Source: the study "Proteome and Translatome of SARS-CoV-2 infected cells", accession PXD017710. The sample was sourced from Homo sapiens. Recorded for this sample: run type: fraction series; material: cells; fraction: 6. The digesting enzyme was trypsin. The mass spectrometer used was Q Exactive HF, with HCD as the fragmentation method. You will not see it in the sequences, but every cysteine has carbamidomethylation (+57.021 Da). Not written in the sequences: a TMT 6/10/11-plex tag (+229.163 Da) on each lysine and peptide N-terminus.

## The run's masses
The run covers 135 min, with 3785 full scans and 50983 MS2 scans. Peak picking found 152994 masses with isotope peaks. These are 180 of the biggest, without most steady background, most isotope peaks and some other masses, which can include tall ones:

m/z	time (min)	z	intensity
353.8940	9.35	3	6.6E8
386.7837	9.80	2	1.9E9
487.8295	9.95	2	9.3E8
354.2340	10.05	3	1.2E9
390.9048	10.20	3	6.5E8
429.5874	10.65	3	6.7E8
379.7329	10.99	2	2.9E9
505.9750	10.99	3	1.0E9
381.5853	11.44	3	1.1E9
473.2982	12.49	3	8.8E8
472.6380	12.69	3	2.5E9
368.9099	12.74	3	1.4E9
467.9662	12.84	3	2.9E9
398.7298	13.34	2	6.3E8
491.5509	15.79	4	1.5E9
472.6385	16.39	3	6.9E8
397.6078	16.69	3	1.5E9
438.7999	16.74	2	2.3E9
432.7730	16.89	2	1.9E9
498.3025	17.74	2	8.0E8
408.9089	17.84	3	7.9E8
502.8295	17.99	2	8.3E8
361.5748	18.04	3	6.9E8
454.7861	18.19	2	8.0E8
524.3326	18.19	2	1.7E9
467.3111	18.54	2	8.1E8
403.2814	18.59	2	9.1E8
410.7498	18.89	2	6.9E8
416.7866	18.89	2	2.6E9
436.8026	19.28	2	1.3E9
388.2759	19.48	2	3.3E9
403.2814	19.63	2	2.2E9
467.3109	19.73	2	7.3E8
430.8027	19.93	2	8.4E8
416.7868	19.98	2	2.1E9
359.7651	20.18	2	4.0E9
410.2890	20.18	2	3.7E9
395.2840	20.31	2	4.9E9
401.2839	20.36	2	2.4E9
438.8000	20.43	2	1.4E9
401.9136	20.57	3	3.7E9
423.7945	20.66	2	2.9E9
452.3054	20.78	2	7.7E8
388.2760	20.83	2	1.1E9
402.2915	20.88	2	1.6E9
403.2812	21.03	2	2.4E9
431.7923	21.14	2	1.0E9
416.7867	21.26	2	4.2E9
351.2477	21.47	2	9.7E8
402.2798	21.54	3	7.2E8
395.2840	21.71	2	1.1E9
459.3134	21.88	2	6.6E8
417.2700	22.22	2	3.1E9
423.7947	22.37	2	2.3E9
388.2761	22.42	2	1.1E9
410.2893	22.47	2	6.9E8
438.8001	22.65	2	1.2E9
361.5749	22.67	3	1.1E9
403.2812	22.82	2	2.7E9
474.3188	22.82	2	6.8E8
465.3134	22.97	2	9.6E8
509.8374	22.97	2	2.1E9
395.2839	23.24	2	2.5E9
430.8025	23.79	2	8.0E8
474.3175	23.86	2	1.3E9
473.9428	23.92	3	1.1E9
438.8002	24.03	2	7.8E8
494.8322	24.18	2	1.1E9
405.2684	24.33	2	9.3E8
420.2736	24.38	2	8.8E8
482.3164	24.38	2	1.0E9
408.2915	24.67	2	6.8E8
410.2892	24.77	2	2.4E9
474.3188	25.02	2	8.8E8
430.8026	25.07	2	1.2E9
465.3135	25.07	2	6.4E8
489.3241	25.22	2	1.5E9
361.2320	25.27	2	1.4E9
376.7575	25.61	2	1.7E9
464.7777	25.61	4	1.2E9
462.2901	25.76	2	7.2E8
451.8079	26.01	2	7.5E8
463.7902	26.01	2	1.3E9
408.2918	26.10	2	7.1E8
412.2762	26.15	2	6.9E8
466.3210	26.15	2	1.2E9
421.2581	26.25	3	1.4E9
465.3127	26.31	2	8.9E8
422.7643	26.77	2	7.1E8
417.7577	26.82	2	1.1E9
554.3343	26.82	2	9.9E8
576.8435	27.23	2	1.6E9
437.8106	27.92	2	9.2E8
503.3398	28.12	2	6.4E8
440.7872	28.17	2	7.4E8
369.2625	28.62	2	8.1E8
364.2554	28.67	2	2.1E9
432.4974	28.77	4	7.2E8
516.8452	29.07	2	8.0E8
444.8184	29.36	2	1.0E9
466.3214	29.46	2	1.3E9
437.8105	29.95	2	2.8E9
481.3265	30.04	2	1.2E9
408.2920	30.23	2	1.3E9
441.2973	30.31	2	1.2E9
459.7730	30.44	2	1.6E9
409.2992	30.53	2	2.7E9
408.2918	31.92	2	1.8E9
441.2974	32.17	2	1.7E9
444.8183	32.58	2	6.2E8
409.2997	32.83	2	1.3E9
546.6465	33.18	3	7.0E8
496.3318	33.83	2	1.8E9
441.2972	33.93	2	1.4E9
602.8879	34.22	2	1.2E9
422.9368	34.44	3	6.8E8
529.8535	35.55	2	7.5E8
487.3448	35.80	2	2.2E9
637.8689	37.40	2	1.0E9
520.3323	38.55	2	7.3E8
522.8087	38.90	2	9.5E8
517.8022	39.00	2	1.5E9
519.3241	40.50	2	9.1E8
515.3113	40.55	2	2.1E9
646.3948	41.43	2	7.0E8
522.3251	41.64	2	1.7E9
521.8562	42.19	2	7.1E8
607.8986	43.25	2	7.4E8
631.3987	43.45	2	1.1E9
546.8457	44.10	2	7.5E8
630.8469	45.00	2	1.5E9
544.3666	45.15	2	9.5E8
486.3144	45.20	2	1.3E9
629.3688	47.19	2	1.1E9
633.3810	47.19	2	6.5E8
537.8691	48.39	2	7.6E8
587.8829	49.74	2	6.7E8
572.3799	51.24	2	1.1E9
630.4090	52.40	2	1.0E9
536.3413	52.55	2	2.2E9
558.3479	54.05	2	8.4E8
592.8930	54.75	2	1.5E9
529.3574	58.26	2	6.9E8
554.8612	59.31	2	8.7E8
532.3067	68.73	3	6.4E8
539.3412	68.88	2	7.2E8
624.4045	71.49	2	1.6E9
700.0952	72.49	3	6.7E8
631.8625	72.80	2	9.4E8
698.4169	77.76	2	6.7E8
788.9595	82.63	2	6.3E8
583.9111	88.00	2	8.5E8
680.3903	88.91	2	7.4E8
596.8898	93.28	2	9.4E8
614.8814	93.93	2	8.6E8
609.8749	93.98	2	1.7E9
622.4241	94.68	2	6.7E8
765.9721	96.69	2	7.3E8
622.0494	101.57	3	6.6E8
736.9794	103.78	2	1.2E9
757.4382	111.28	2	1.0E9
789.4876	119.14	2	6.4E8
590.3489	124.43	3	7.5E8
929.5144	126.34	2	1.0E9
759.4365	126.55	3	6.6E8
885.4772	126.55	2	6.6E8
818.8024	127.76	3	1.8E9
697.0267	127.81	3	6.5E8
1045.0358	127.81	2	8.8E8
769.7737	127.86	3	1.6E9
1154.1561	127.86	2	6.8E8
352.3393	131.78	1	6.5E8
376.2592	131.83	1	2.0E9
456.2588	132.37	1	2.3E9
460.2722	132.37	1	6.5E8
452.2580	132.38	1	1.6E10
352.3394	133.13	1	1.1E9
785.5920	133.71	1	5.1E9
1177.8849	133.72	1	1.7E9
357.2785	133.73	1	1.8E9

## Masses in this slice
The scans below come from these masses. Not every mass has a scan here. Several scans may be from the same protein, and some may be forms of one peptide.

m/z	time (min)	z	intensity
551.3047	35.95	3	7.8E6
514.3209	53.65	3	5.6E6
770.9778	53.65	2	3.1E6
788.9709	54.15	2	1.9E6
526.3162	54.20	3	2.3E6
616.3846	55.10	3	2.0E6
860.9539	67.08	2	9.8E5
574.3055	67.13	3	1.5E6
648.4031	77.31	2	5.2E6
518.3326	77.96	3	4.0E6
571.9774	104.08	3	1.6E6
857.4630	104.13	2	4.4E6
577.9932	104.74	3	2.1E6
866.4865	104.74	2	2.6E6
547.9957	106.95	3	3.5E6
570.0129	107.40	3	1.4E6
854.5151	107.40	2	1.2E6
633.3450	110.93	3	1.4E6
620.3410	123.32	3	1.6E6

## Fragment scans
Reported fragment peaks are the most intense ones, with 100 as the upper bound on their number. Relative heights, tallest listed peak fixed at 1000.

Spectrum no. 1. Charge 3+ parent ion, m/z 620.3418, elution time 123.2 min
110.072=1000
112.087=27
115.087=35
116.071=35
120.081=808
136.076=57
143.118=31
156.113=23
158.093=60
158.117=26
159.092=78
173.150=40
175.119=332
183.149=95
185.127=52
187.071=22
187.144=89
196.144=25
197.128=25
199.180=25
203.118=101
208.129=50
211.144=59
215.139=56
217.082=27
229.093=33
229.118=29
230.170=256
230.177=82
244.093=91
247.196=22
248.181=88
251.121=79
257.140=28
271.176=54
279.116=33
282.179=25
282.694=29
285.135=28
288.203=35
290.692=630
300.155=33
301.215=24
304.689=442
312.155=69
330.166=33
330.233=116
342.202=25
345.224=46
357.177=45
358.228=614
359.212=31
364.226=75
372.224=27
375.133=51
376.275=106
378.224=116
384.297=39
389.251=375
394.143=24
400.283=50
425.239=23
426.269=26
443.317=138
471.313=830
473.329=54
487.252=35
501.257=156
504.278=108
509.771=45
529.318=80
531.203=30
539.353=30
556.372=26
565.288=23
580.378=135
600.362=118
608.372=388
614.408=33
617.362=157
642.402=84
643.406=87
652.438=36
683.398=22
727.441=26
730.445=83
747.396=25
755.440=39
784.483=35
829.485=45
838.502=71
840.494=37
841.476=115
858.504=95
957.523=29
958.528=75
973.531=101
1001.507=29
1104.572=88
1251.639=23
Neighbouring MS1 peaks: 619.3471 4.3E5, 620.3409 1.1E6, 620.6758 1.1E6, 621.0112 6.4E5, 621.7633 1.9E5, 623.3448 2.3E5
Ranked matches: {"QLHFMDQLLDTIR": 0.99}
Peak identities: imm. H at 110.072; imm. R-NH3 at 112.087; imm. F at 120.081; y1-NH3 at 158.093; y1 at 175.119; int TI-CO at 187.144; int TI-H2O at 197.128; int TI at 215.139; int DT at 217.082; int LD at 229.118; tag ion at 230.170; int DQ at 244.093; int FM-CO at 251.121; int HF-CO at 257.140; y2-NH3 at 271.176; int FM at 279.116; int HF at 285.135; y2 at 288.203; b3++ at 304.689; int LDT-H2O at 312.155; int LDT at 330.166; a1 at 330.233; int LLD at 342.202; int DQL at 357.177; b1 at 358.228; y3-NH3 at 372.224; int MDQ at 375.133; b4++ at 378.224; y3 at 389.251; int FMD at 394.143; a2 at 443.317; b2 at 471.313; y4-NH3 at 487.252; b6++ at 501.257; y4 at 504.278; int HFMD at 531.203; b7++ at 565.288; a3 at 580.378; b3 at 608.372; y5 at 617.362; a4 at 727.441; y6 at 730.445; b4 at 755.440; y7-H2O at 840.494; y7-NH3 at 841.476; y7 at 858.504; y8 at 973.531; b6 at 1001.507; y9 at 1104.572; y10 at 1251.639

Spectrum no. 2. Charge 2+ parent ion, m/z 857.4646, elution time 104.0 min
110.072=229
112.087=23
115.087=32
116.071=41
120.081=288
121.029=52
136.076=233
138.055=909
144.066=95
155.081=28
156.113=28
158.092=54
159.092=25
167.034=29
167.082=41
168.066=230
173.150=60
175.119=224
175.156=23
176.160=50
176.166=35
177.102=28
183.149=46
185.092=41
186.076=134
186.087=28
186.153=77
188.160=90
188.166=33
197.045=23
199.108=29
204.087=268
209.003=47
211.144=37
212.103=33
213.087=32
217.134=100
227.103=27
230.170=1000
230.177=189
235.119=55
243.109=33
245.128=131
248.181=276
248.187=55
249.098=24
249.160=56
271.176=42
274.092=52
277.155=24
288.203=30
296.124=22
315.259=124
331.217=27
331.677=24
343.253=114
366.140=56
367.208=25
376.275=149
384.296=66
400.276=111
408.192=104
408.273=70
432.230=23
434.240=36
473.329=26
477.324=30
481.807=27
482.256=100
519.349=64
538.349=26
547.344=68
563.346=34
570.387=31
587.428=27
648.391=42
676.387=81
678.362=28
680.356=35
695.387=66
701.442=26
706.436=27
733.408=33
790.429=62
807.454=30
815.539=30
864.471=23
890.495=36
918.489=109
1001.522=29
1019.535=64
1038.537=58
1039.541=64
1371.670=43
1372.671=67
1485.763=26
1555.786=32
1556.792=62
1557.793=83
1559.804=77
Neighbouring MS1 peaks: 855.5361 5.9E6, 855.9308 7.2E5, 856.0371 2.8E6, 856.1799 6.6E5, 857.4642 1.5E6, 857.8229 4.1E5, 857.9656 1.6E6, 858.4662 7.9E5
Ranked matches: {"LGFEGGQTPFYIR": 0.99}
Peak identities: imm. R-NH3 at 112.087; imm. F at 120.081; imm. Y at 136.076; y1-NH3 at 158.092; y1 at 175.119; tag ion at 230.170; int GGQ at 243.109; y2-NH3 at 271.176; y2 at 288.203; a1 at 315.259; b1 at 343.253; b2 at 400.276; int PFY at 408.192; y3-NH3 at 434.240; y8-H2O++ at 482.256; a3 at 519.349; b3 at 547.344; a4 at 648.391; b4 at 676.387; y5-NH3 at 678.362; y5 at 695.387; b5 at 733.408; b6 at 790.429; a7 at 890.495; b7 at 918.489; b8-H2O at 1001.522; b8 at 1019.535; y9 at 1038.537; y9 M+1 at 1039.541; y12 at 1371.670; y12 M+1 at 1372.671

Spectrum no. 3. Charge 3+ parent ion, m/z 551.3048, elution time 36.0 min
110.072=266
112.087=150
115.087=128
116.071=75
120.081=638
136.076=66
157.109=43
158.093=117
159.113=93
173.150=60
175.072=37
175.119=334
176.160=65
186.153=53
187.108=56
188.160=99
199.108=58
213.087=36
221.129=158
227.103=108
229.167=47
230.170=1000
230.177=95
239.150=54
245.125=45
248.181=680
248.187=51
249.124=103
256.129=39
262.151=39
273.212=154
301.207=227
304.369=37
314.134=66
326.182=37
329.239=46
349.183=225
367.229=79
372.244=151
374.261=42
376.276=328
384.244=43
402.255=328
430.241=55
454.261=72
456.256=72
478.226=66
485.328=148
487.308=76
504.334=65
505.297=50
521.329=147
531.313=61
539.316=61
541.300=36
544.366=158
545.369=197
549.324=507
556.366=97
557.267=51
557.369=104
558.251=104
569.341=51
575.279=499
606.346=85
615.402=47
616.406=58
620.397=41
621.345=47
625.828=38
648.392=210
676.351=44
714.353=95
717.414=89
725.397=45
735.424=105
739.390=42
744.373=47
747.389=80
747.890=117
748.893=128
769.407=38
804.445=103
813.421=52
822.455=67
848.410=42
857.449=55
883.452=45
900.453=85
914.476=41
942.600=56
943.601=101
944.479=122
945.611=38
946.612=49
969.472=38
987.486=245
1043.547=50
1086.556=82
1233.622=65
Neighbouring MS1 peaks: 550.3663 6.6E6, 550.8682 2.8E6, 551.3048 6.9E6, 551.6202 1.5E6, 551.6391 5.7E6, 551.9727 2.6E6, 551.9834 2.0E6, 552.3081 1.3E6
Ranked matches: {"ATFVSSVRPESSR": 0.99}
Peak identities: imm. R-NH3 at 112.087; imm. F at 120.081; y1-H2O at 157.109; y1-NH3 at 158.093; int VS-CO at 159.113; int SS at 175.072; y1 at 175.119; int VS at 187.108; int PE-CO at 199.108; int TF-CO at 221.129; int PE at 227.103; tag ion at 230.170; y2-NH3 at 245.125; int TF at 249.124; y2 at 262.151; a1 at 273.212; b1 at 301.207; int PES at 314.134; y3 at 349.183; a2 at 374.261; b2-H2O at 384.244; b2 at 402.255; int SSVR at 430.241; y4 at 478.226; a3 at 521.329; b3-H2O at 531.313; b8++ at 539.316; b3 at 549.324; y5-H2O at 557.267; y5-NH3 at 558.251; y5 at 575.279; a4 at 620.397; y11++ at 625.828; b4 at 648.392; y12++ at 676.351; y6-NH3 at 714.353; b5-H2O at 717.414; b5 at 735.424; b12++ at 739.390; b6-H2O at 804.445; y7-NH3 at 813.421; b6 at 822.455; y8-NH3 at 900.453; y9-NH3 at 987.486; y10-NH3 at 1086.556; y11-NH3 at 1233.622

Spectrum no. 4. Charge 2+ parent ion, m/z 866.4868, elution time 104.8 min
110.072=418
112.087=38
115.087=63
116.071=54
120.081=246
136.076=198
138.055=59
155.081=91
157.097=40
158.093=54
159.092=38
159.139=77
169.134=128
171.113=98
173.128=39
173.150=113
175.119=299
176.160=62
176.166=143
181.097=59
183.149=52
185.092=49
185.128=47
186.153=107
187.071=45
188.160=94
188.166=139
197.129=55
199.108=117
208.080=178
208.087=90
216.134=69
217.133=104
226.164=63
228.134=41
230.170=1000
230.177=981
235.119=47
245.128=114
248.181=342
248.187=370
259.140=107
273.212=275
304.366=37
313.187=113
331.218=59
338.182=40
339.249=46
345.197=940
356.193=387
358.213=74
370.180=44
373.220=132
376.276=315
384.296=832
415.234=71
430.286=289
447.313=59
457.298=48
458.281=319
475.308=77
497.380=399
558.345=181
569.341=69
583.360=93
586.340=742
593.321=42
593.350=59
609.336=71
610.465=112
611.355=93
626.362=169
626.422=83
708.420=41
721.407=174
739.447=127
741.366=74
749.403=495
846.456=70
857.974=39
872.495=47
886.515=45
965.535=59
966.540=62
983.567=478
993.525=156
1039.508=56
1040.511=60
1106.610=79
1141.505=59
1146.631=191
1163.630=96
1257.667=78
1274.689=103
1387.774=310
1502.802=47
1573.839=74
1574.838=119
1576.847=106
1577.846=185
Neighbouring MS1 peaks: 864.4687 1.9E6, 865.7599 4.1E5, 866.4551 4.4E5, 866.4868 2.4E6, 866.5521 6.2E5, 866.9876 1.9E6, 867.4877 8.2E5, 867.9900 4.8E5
Ranked matches: {"DIQYPFLGPVPTR": 0.99}
Peak identities: imm. R-NH3 at 112.087; imm. F at 120.081; imm. Y at 136.076; int GP at 155.081; y1-NH3 at 158.093; int PV-CO at 169.134; int LG at 171.113; y1 at 175.119; int PT-H2O at 181.097; int PV at 197.129; int PT at 199.108; int PF-CO at 217.133; tag ion at 230.170; int PF at 245.128; y2-NH3 at 259.140; b1 at 345.197; y3-NH3 at 356.193; int PFL at 358.213; y3 at 373.220; int PFLG at 415.234; a2 at 430.286; b2 at 458.281; a3 at 558.345; y5 at 569.341; b3 at 586.340; y6-NH3 at 609.336; int PFLGPV at 611.355; y6 at 626.362; a4 at 721.407; y7 at 739.447; b4 at 749.403; b5 at 846.456; p-NH3++ at 857.974; y8 at 886.515; a6 at 965.535; y9-NH3 at 966.540; y9 at 983.567; b6 at 993.525; b7 at 1106.610; y10 at 1146.631; b8 at 1163.630; y11-NH3 at 1257.667; y11 at 1274.689; y12 at 1387.774

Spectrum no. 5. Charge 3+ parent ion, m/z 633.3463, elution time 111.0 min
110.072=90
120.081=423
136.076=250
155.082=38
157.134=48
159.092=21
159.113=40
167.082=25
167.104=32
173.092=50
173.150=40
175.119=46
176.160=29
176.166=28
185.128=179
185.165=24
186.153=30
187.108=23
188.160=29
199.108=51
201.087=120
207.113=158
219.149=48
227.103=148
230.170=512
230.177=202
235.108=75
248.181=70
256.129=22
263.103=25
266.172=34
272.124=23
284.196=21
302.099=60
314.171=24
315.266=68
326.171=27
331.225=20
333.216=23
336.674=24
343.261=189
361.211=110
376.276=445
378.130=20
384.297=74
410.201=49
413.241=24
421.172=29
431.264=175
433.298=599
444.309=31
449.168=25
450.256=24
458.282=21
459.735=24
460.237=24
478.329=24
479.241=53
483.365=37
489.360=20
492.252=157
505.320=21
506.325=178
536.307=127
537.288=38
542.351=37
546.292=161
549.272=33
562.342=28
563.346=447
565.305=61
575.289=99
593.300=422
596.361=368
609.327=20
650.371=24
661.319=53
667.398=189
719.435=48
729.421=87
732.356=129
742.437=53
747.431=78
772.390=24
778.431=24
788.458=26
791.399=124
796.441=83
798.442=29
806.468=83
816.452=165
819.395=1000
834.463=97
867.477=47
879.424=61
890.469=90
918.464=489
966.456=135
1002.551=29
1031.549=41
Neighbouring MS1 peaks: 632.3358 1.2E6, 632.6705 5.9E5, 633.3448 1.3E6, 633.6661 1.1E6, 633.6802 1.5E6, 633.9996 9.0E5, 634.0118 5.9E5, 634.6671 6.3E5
Ranked matches: {"MMTPEVLAEAYGK": 0.99}
Peak identities: imm. Y at 136.076; int LA-CO at 157.134; int AE-CO at 173.092; int LA at 185.128; int TP at 199.108; int AE at 201.087; int AY-CO at 207.113; int PE at 227.103; tag ion at 230.170; int AY at 235.108; int AEA at 272.124; int VLA at 284.196; int LAE at 314.171; int PEV at 326.171; a1 at 333.216; b1 at 361.211; y1 at 376.276; int EVLA at 413.241; int EAYG at 421.172; y2 at 433.298; b2 at 492.252; a3 at 565.305; b3-H2O at 575.289; b3 at 593.300; y3 at 596.361; y4-NH3 at 650.371; y4 at 667.398; y5-H2O at 778.431; a5 at 791.399; y5 at 796.441; b5 at 819.395; y6 at 867.477; a6 at 890.469; b6 at 918.464; b7 at 1031.549

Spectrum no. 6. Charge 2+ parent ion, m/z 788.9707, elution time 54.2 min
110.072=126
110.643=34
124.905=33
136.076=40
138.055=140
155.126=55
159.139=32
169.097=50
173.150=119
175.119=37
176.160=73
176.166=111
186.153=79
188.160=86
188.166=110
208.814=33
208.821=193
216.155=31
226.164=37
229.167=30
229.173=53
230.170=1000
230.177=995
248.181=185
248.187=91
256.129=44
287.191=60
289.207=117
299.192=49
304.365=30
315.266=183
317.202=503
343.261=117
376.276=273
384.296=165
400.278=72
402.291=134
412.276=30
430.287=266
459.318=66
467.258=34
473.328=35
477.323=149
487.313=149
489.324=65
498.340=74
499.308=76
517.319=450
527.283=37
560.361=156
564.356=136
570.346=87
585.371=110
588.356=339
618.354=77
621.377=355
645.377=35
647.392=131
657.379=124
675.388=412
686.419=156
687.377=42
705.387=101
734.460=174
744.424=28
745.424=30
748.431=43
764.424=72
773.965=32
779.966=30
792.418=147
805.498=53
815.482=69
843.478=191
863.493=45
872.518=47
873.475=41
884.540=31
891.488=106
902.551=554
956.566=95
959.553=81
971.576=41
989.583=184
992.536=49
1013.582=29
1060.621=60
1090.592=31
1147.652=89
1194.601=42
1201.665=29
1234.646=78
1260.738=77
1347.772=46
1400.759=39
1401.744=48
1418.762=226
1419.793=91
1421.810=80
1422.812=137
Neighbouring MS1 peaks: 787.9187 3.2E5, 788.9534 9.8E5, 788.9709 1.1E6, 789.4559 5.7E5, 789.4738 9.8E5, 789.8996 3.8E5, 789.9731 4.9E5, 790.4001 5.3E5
Ranked matches: {"SLSASPALGSTK": 0.99}
Peak identities: int PA at 169.097; tag ion at 230.170; int ASP at 256.129; a1 at 289.207; b1 at 317.202; y1 at 376.276; a2 at 402.291; b2-H2O at 412.276; b2 at 430.287; y2 at 477.323; a3 at 489.324; b3-H2O at 499.308; b3 at 517.319; int PALGST at 527.283; a4 at 560.361; y3 at 564.356; b4-H2O at 570.346; b4 at 588.356; y4 at 621.377; a5 at 647.392; b5-H2O at 657.379; b5 at 675.388; y5 at 734.460; p-H2O++ at 779.966; y6 at 805.498; a7 at 815.482; b7 at 843.478; y7-H2O at 884.540; y7 at 902.551; b8 at 956.566; y8-H2O at 971.576; y8 at 989.583; b9 at 1013.582; y9 at 1060.621; y10 at 1147.652; b11 at 1201.665; y11 at 1260.738

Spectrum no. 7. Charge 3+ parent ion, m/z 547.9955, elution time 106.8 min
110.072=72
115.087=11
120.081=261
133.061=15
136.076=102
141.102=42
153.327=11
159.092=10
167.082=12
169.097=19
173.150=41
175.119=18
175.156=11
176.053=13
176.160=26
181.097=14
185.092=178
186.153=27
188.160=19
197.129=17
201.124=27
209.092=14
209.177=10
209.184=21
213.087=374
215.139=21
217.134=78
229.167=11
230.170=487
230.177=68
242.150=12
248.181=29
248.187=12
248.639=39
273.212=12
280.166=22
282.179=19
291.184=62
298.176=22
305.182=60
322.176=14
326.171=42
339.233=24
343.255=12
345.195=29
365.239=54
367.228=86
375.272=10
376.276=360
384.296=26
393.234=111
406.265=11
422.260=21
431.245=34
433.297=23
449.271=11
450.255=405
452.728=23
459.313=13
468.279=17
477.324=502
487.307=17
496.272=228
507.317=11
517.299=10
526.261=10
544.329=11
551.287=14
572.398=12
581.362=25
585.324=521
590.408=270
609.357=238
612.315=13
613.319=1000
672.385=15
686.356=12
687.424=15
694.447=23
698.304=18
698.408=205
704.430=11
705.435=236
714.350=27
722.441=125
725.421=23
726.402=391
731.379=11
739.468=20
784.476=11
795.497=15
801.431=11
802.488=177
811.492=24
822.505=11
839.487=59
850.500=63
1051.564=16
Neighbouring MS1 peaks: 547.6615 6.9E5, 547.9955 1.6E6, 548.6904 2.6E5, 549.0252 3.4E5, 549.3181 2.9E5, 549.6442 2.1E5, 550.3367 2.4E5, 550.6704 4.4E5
Ranked matches: {"YGYILPDITK as its M+1 isotope": 0.99}
Peak identities: imm. Y at 136.076; int PD-CO at 185.092; int IT-H2O at 197.129; int PD at 213.087; int IT at 215.139; tag ion at 230.170; int LPD at 326.171; a1 at 365.239; y1 at 376.276; b1 at 393.234; a2 at 422.260; b2 at 450.255; y2-H2O at 459.313; y2 at 477.324; y3-H2O at 572.398; a3 at 585.324; y3 at 590.408; b3 at 613.319; y4-H2O at 687.424; a4 at 698.408; y4 at 705.435; b4 at 726.402; y5-H2O at 784.476; y5 at 802.488; a5 at 811.492; b5 at 839.487; b7 at 1051.564

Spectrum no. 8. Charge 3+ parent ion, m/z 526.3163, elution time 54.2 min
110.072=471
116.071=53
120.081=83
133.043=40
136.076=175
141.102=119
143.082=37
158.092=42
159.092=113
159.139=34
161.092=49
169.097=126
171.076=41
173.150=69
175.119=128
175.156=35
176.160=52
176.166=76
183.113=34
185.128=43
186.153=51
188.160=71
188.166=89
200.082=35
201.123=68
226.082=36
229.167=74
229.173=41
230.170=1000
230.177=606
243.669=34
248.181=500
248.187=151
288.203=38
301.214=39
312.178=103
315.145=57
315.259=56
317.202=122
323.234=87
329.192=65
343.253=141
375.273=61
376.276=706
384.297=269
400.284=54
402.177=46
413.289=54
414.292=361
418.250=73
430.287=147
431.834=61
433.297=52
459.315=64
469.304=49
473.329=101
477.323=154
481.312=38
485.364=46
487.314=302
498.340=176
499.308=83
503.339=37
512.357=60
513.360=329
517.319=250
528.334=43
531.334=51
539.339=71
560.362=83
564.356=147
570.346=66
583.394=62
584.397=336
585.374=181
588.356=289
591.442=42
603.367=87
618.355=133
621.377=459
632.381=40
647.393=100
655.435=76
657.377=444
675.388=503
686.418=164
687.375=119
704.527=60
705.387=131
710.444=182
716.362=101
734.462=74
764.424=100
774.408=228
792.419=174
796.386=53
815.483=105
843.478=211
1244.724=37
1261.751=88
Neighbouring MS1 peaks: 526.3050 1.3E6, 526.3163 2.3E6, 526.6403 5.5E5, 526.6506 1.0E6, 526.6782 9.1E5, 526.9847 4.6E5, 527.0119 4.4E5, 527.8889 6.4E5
The same neutral mass as scan 6, in a different charge state and at about the same time. The peaks in common include that scan's b4, b5, b7, y1, y2, y3, y4 and y5.
Ranked matches: {"SLSASPALGSTK": 0.99}
Peak identities: tag ion at 230.170; b1 at 317.202; y1 at 376.276; b2 at 430.287; y2-H2O at 459.315; y2 at 477.323; b3-H2O at 499.308; b3 at 517.319; a4 at 560.362; y3 at 564.356; b4-H2O at 570.346; b4 at 588.356; y4-H2O at 603.367; y4 at 621.377; a5 at 647.393; b5-H2O at 657.377; b5 at 675.388; y5 at 734.462; a7 at 815.483; b7 at 843.478

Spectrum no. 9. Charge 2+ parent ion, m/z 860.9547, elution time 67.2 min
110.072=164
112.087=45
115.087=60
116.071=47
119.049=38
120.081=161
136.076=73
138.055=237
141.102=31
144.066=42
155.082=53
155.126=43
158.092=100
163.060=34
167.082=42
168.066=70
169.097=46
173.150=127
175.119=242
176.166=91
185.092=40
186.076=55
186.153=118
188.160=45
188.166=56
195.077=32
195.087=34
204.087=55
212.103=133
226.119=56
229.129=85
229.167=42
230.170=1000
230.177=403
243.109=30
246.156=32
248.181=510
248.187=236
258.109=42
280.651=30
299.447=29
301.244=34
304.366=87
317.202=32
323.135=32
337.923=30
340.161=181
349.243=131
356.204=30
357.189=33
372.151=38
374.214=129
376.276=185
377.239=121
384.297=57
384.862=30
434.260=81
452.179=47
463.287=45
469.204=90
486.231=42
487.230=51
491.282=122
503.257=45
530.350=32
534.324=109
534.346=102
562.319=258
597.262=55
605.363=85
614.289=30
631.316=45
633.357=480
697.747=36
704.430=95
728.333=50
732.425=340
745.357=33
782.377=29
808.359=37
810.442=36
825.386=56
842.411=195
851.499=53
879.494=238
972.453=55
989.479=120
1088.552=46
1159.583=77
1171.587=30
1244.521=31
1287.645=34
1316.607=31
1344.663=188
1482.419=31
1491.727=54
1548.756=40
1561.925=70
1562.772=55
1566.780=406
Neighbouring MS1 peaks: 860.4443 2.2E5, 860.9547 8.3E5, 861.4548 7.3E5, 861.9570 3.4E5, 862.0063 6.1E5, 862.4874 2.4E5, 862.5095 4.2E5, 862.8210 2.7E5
Ranked matches: {"FGGAAVFPNQEQAR": 0.99}
Peak identities: imm. R-NH3 at 112.087; imm. F at 120.081; y1-NH3 at 158.092; y1 at 175.119; y2-NH3 at 229.129; tag ion at 230.170; y2 at 246.156; int PNQ at 340.161; a1 at 349.243; y3-H2O at 356.204; y3-NH3 at 357.189; int NQE at 372.151; y3 at 374.214; b1 at 377.239; b2 at 434.260; a3 at 463.287; int PNQE at 469.204; y4-NH3 at 486.231; int FPNQ at 487.230; b3 at 491.282; y4 at 503.257; a4 at 534.324; b4 at 562.319; int PNQEQ at 597.262; a5 at 605.363; y5-NH3 at 614.289; y5 at 631.316; b5 at 633.357; a6 at 704.430; y6-NH3 at 728.333; b6 at 732.425; y6 at 745.357; y7-NH3 at 825.386; y7 at 842.411; a7 at 851.499; b7 at 879.494; y8-NH3 at 972.453; y8 at 989.479; y9 at 1088.552; y10 at 1159.583; y12 at 1287.645; y13 at 1344.663

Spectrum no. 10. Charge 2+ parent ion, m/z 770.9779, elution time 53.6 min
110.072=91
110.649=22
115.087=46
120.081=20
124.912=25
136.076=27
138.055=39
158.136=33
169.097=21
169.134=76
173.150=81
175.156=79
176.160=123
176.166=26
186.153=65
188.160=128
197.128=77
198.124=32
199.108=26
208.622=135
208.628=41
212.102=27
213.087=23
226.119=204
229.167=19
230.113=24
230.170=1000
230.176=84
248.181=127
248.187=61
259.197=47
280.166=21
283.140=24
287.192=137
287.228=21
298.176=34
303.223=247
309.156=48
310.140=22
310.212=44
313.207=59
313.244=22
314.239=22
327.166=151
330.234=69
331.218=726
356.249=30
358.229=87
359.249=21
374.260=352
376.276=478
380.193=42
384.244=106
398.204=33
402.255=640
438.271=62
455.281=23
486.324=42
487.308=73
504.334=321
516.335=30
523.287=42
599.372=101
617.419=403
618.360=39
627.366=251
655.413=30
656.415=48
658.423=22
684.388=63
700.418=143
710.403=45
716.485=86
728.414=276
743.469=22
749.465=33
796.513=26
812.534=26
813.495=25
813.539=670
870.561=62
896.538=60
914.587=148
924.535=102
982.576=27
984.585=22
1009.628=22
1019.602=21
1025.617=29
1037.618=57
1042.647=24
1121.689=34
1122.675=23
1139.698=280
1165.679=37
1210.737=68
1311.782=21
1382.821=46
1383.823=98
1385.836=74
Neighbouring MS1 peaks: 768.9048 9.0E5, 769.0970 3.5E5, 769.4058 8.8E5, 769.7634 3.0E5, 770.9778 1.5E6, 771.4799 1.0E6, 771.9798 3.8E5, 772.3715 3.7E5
Ranked matches: {"TAPQTPVLQK": 0.99}
Peak identities: int AP at 169.097; int PV-CO at 169.134; int PV at 197.128; int PQ-CO at 198.124; int TP at 199.108; int QT-H2O at 212.102; int PQ at 226.119; int QT at 230.113; tag ion at 230.170; int TPV-H2O at 280.166; int TPV at 298.176; a1 at 303.223; int PQT-H2O at 309.156; int PVL at 310.212; int PQT at 327.166; b1 at 331.218; y1-NH3 at 359.249; a2 at 374.260; y1 at 376.276; b2-H2O at 384.244; int APQT at 398.204; b2 at 402.255; int PVLQ at 438.271; y2-H2O at 486.324; y2-NH3 at 487.308; y2 at 504.334; int PQTPV at 523.287; a4 at 599.372; y3 at 617.419; b4 at 627.366; a5 at 700.418; b5-H2O at 710.403; y4 at 716.485; b5 at 728.414; y5-NH3 at 796.513; y5 at 813.539; a7 at 896.538; y6 at 914.587; b7 at 924.535; a8 at 1009.628; b8-H2O at 1019.602; y7-NH3 at 1025.617; b8 at 1037.618; y7 at 1042.647; y8-H2O at 1121.689; y8-NH3 at 1122.675; y8 at 1139.698; b9 at 1165.679; y9 at 1210.737

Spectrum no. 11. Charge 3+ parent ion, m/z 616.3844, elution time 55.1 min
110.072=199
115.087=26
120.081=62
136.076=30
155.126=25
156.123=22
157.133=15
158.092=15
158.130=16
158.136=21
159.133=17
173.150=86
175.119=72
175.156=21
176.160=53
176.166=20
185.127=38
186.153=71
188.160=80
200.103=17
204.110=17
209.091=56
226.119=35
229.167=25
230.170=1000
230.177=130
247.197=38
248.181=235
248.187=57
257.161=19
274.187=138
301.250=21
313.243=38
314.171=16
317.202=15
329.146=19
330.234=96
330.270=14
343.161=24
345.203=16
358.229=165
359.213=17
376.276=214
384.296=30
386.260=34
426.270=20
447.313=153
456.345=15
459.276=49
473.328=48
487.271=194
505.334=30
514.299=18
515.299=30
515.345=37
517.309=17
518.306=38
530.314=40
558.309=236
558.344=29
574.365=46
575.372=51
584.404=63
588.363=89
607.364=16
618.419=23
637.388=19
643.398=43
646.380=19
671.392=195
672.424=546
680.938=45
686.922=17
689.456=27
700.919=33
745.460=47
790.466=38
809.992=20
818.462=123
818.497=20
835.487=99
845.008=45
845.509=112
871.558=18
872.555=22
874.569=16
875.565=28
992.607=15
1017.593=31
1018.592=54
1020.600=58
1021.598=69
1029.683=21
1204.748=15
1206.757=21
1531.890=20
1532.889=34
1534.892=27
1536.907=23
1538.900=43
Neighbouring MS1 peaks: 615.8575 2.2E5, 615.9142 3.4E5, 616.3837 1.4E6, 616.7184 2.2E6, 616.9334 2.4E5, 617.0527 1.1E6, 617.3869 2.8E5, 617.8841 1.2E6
Ranked matches: {"QEALFKPQAK": 0.99}
Peak identities: imm. F at 120.081; tag ion at 230.170; int EAL at 314.171; a1 at 330.234; b1 at 358.229; y1 at 376.276; y2 at 447.313; a2 at 459.276; b2 at 487.271; y5++ at 515.345; a3 at 530.314; b3 at 558.309; y3-NH3 at 558.344; y3 at 575.372; b6++ at 588.363; int LFK at 618.419; a4 at 643.398; b4 at 671.392; y4 at 672.424; y8++ at 680.938; int ALFK at 689.456; b8++ at 700.919; y9++ at 745.460; a5 at 790.466; b5 at 818.462; y5 at 1029.683

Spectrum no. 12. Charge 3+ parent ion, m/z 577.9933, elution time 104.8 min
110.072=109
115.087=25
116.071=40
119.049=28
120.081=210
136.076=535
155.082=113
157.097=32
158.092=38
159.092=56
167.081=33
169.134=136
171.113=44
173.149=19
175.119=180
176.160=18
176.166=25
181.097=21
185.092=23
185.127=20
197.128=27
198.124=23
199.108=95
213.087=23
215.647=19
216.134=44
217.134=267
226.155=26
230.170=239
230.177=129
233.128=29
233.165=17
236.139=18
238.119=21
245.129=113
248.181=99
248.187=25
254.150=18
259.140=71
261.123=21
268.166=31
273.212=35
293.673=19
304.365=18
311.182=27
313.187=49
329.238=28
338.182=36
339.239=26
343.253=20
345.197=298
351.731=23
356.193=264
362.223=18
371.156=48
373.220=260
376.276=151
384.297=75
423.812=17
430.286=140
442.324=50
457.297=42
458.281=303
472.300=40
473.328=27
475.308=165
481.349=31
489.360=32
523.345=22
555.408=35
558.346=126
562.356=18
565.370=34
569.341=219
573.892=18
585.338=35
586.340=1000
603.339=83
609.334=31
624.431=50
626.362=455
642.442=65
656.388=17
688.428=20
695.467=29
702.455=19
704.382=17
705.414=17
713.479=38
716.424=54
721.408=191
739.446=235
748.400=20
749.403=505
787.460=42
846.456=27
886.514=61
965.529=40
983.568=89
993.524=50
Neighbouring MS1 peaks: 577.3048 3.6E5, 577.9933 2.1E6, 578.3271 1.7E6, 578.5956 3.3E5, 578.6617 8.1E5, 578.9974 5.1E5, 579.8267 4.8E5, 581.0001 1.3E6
The same neutral mass as scan 4, at another charge and at about the same time. Recurring here: that scan's b6, y1, y3, y5, y6, y7, y8 and y9.
Ranked matches: {"DIQYPFLGPVPTR": 0.99}
Peak identities: imm. F at 120.081; imm. Y at 136.076; int GP at 155.082; y1-NH3 at 158.092; int PV-CO at 169.134; int LG at 171.113; y1 at 175.119; int PT-H2O at 181.097; int PV at 197.128; int PT at 199.108; int PF-CO at 217.134; tag ion at 230.170; int YP-CO at 233.128; int PF at 245.129; int GPV at 254.150; y2-NH3 at 259.140; int YP at 261.123; int LGP at 268.166; b1 at 345.197; y3-NH3 at 356.193; y3 at 373.220; a2 at 430.286; b2 at 458.281; a3 at 558.346; y5 at 569.341; b3 at 586.340; y6-NH3 at 609.334; y6 at 626.362; a4 at 721.408; y7 at 739.446; b4 at 749.403; b5 at 846.456; y8 at 886.514; a6 at 965.529; y9 at 983.568; b6 at 993.524

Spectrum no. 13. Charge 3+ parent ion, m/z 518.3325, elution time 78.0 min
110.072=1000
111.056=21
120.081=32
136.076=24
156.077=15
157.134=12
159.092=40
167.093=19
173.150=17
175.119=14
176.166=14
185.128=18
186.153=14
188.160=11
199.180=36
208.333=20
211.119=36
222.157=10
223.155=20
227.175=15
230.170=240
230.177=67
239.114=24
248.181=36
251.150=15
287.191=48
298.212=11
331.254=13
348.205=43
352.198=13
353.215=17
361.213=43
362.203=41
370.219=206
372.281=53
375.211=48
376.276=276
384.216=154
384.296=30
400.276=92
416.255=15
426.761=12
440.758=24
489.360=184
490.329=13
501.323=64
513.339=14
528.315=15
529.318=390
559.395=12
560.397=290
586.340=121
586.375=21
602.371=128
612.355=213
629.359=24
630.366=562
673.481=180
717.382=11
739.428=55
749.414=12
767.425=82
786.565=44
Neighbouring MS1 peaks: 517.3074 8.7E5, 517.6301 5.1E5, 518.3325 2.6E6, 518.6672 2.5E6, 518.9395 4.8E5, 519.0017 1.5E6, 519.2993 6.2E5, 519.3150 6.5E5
Ranked matches: {"GLETHLIALK": 0.99}
Peak identities: imm. H at 110.072; int IA-CO at 157.134; int IA at 185.128; int LI-CO at 199.180; int TH-CO at 211.119; int HL-CO at 223.155; int LI at 227.175; tag ion at 230.170; int TH at 239.114; int HL at 251.150; b1 at 287.191; int LIA at 298.212; int THL at 352.198; a2 at 372.281; b5-H2O++ at 375.211; y1 at 376.276; b5++ at 384.216; b2 at 400.276; b6++ at 440.758; y2 at 489.360; a3 at 501.323; b3 at 529.318; y3 at 560.397; a4 at 602.371; b4-H2O at 612.355; b4 at 630.366; y4 at 673.481; a5 at 739.428; b5-H2O at 749.414; b5 at 767.425; y5 at 786.565

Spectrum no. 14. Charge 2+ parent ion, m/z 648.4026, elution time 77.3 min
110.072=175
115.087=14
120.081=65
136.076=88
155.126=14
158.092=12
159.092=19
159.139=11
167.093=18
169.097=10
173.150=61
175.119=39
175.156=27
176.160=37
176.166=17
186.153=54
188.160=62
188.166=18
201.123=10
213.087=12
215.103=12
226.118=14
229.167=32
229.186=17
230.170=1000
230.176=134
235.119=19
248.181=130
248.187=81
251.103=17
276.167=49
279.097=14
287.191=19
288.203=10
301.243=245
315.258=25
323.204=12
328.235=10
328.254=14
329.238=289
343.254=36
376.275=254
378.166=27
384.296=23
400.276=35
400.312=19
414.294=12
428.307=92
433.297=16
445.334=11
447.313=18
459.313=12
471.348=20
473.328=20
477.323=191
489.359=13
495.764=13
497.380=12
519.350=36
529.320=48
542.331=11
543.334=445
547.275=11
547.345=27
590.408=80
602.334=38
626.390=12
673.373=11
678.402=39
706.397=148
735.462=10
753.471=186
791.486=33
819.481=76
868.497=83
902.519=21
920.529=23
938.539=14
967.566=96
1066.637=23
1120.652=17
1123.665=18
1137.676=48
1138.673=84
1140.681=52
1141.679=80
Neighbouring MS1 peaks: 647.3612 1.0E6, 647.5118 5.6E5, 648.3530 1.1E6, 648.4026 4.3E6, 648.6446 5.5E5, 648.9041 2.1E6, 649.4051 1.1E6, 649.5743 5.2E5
Ranked matches: {"VVDYLTK": 0.99}
Peak identities: imm. Y at 136.076; int VD at 215.103; tag ion at 230.170; int DY-CO at 251.103; int DY at 279.097; a1 at 301.243; b1 at 329.238; y1 at 376.275; int VDY at 378.166; a2 at 400.312; b2 at 428.307; y2-H2O at 459.313; y2 at 477.323; b3 at 543.334; y3 at 590.408; a4 at 678.402; b4 at 706.397; y4-H2O at 735.462; y4 at 753.471; a5 at 791.486; b5 at 819.481; y5 at 868.497; b6-H2O at 902.519; b6 at 920.529; y6 at 967.566

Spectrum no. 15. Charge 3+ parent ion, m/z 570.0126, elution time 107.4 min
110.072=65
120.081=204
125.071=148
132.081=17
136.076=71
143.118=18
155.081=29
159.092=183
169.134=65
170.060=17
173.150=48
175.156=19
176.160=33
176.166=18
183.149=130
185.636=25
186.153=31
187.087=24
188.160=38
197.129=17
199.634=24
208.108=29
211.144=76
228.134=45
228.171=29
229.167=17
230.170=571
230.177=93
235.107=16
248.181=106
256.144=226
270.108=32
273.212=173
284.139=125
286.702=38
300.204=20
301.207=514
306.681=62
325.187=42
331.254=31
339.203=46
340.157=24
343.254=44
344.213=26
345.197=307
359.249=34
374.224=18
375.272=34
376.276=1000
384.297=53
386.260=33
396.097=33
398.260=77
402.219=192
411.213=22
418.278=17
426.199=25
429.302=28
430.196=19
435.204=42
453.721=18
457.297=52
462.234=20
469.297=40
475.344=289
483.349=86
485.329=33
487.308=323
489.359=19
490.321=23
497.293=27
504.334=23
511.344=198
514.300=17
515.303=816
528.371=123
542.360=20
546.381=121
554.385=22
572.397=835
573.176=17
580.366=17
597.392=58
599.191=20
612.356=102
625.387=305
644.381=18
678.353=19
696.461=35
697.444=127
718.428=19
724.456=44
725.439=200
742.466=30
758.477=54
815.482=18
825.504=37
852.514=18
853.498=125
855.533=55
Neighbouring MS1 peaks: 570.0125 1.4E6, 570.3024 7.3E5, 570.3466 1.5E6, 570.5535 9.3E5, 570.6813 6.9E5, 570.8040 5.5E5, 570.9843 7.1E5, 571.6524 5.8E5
Ranked matches: {"N(deam)GIPIQPWPVK": 0.99}
Peak identities: imm. W at 159.092; int PV-CO at 169.134; int IP-CO at 183.149; int PV at 197.129; int IP at 211.144; tag ion at 230.170; int PW-CO at 256.144; int PW at 284.139; y3++ at 286.702; int PIQ at 339.203; b1 at 345.197; y1-NH3 at 359.249; a2 at 374.224; y1 at 376.276; b2 at 402.219; y2 at 475.344; a3 at 487.308; b3-H2O at 497.293; b3 at 515.303; y3-H2O at 554.385; y3 at 572.397; b4 at 612.356; a5 at 697.444; b5 at 725.439; y4 at 758.477; a6 at 825.504; b6 at 853.498; y5 at 855.533

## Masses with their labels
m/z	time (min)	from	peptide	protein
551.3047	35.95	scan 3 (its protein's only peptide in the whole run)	ATFVSSVRPESSR	TPRN (rests on one peptide)
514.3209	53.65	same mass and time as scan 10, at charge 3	TAPQTPVLQK	MYLK
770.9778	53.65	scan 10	TAPQTPVLQK	MYLK
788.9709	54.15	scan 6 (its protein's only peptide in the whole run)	SLSASPALGSTK	NADK (rests on one peptide)
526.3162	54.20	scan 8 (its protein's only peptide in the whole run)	SLSASPALGSTK	NADK (rests on one peptide)
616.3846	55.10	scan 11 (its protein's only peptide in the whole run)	QEALFKPQAK	TANK (rests on one peptide)
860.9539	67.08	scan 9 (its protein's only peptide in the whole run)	FGGAAVFPNQEQAR	TYMP (rests on one peptide)
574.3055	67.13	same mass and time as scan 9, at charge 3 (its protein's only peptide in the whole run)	FGGAAVFPNQEQAR	TYMP (rests on one peptide)
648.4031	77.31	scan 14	VVDYLTK	NT5DC1
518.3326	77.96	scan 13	GLETHLIALK	NAA25
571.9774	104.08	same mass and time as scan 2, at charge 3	LGFEGGQTPFYIR	MRPL15
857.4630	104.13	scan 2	LGFEGGQTPFYIR	MRPL15
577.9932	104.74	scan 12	DIQYPFLGPVPTR	NAA25
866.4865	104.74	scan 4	DIQYPFLGPVPTR	NAA25
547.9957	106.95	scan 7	YGYILPDITK as its M+1 isotope	MRPL15
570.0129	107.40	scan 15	N(deam)GIPIQPWPVK	OAS3
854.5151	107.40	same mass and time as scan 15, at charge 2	N(deam)GIPIQPWPVK	OAS3
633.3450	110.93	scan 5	MMTPEVLAEAYGK	NT5DC1
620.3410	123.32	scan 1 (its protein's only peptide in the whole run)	QLHFMDQLLDTIR	HAUS7 (rests on one peptide)

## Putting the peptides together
- Scans 2 and 7: 2 peptides of Large ribosomal subunit protein uL15m (MRPL15, Q9P015). These scans cover residues 65-77 and 240-249 of its 296 residues.
- Scans 4, 12 and 13: 2 peptides of N-alpha-acetyltransferase 25, NatB auxiliary subunit (NAA25, Q14CX7). These scans cover residues 748-760 and 910-919 of its 972 residues.
- Scans 5 and 14: 2 peptides of 5'-nucleotidase domain-containing protein 1 (NT5DC1, Q5TFE4). These scans cover residues 93-105 and 142-148 of its 455 residues.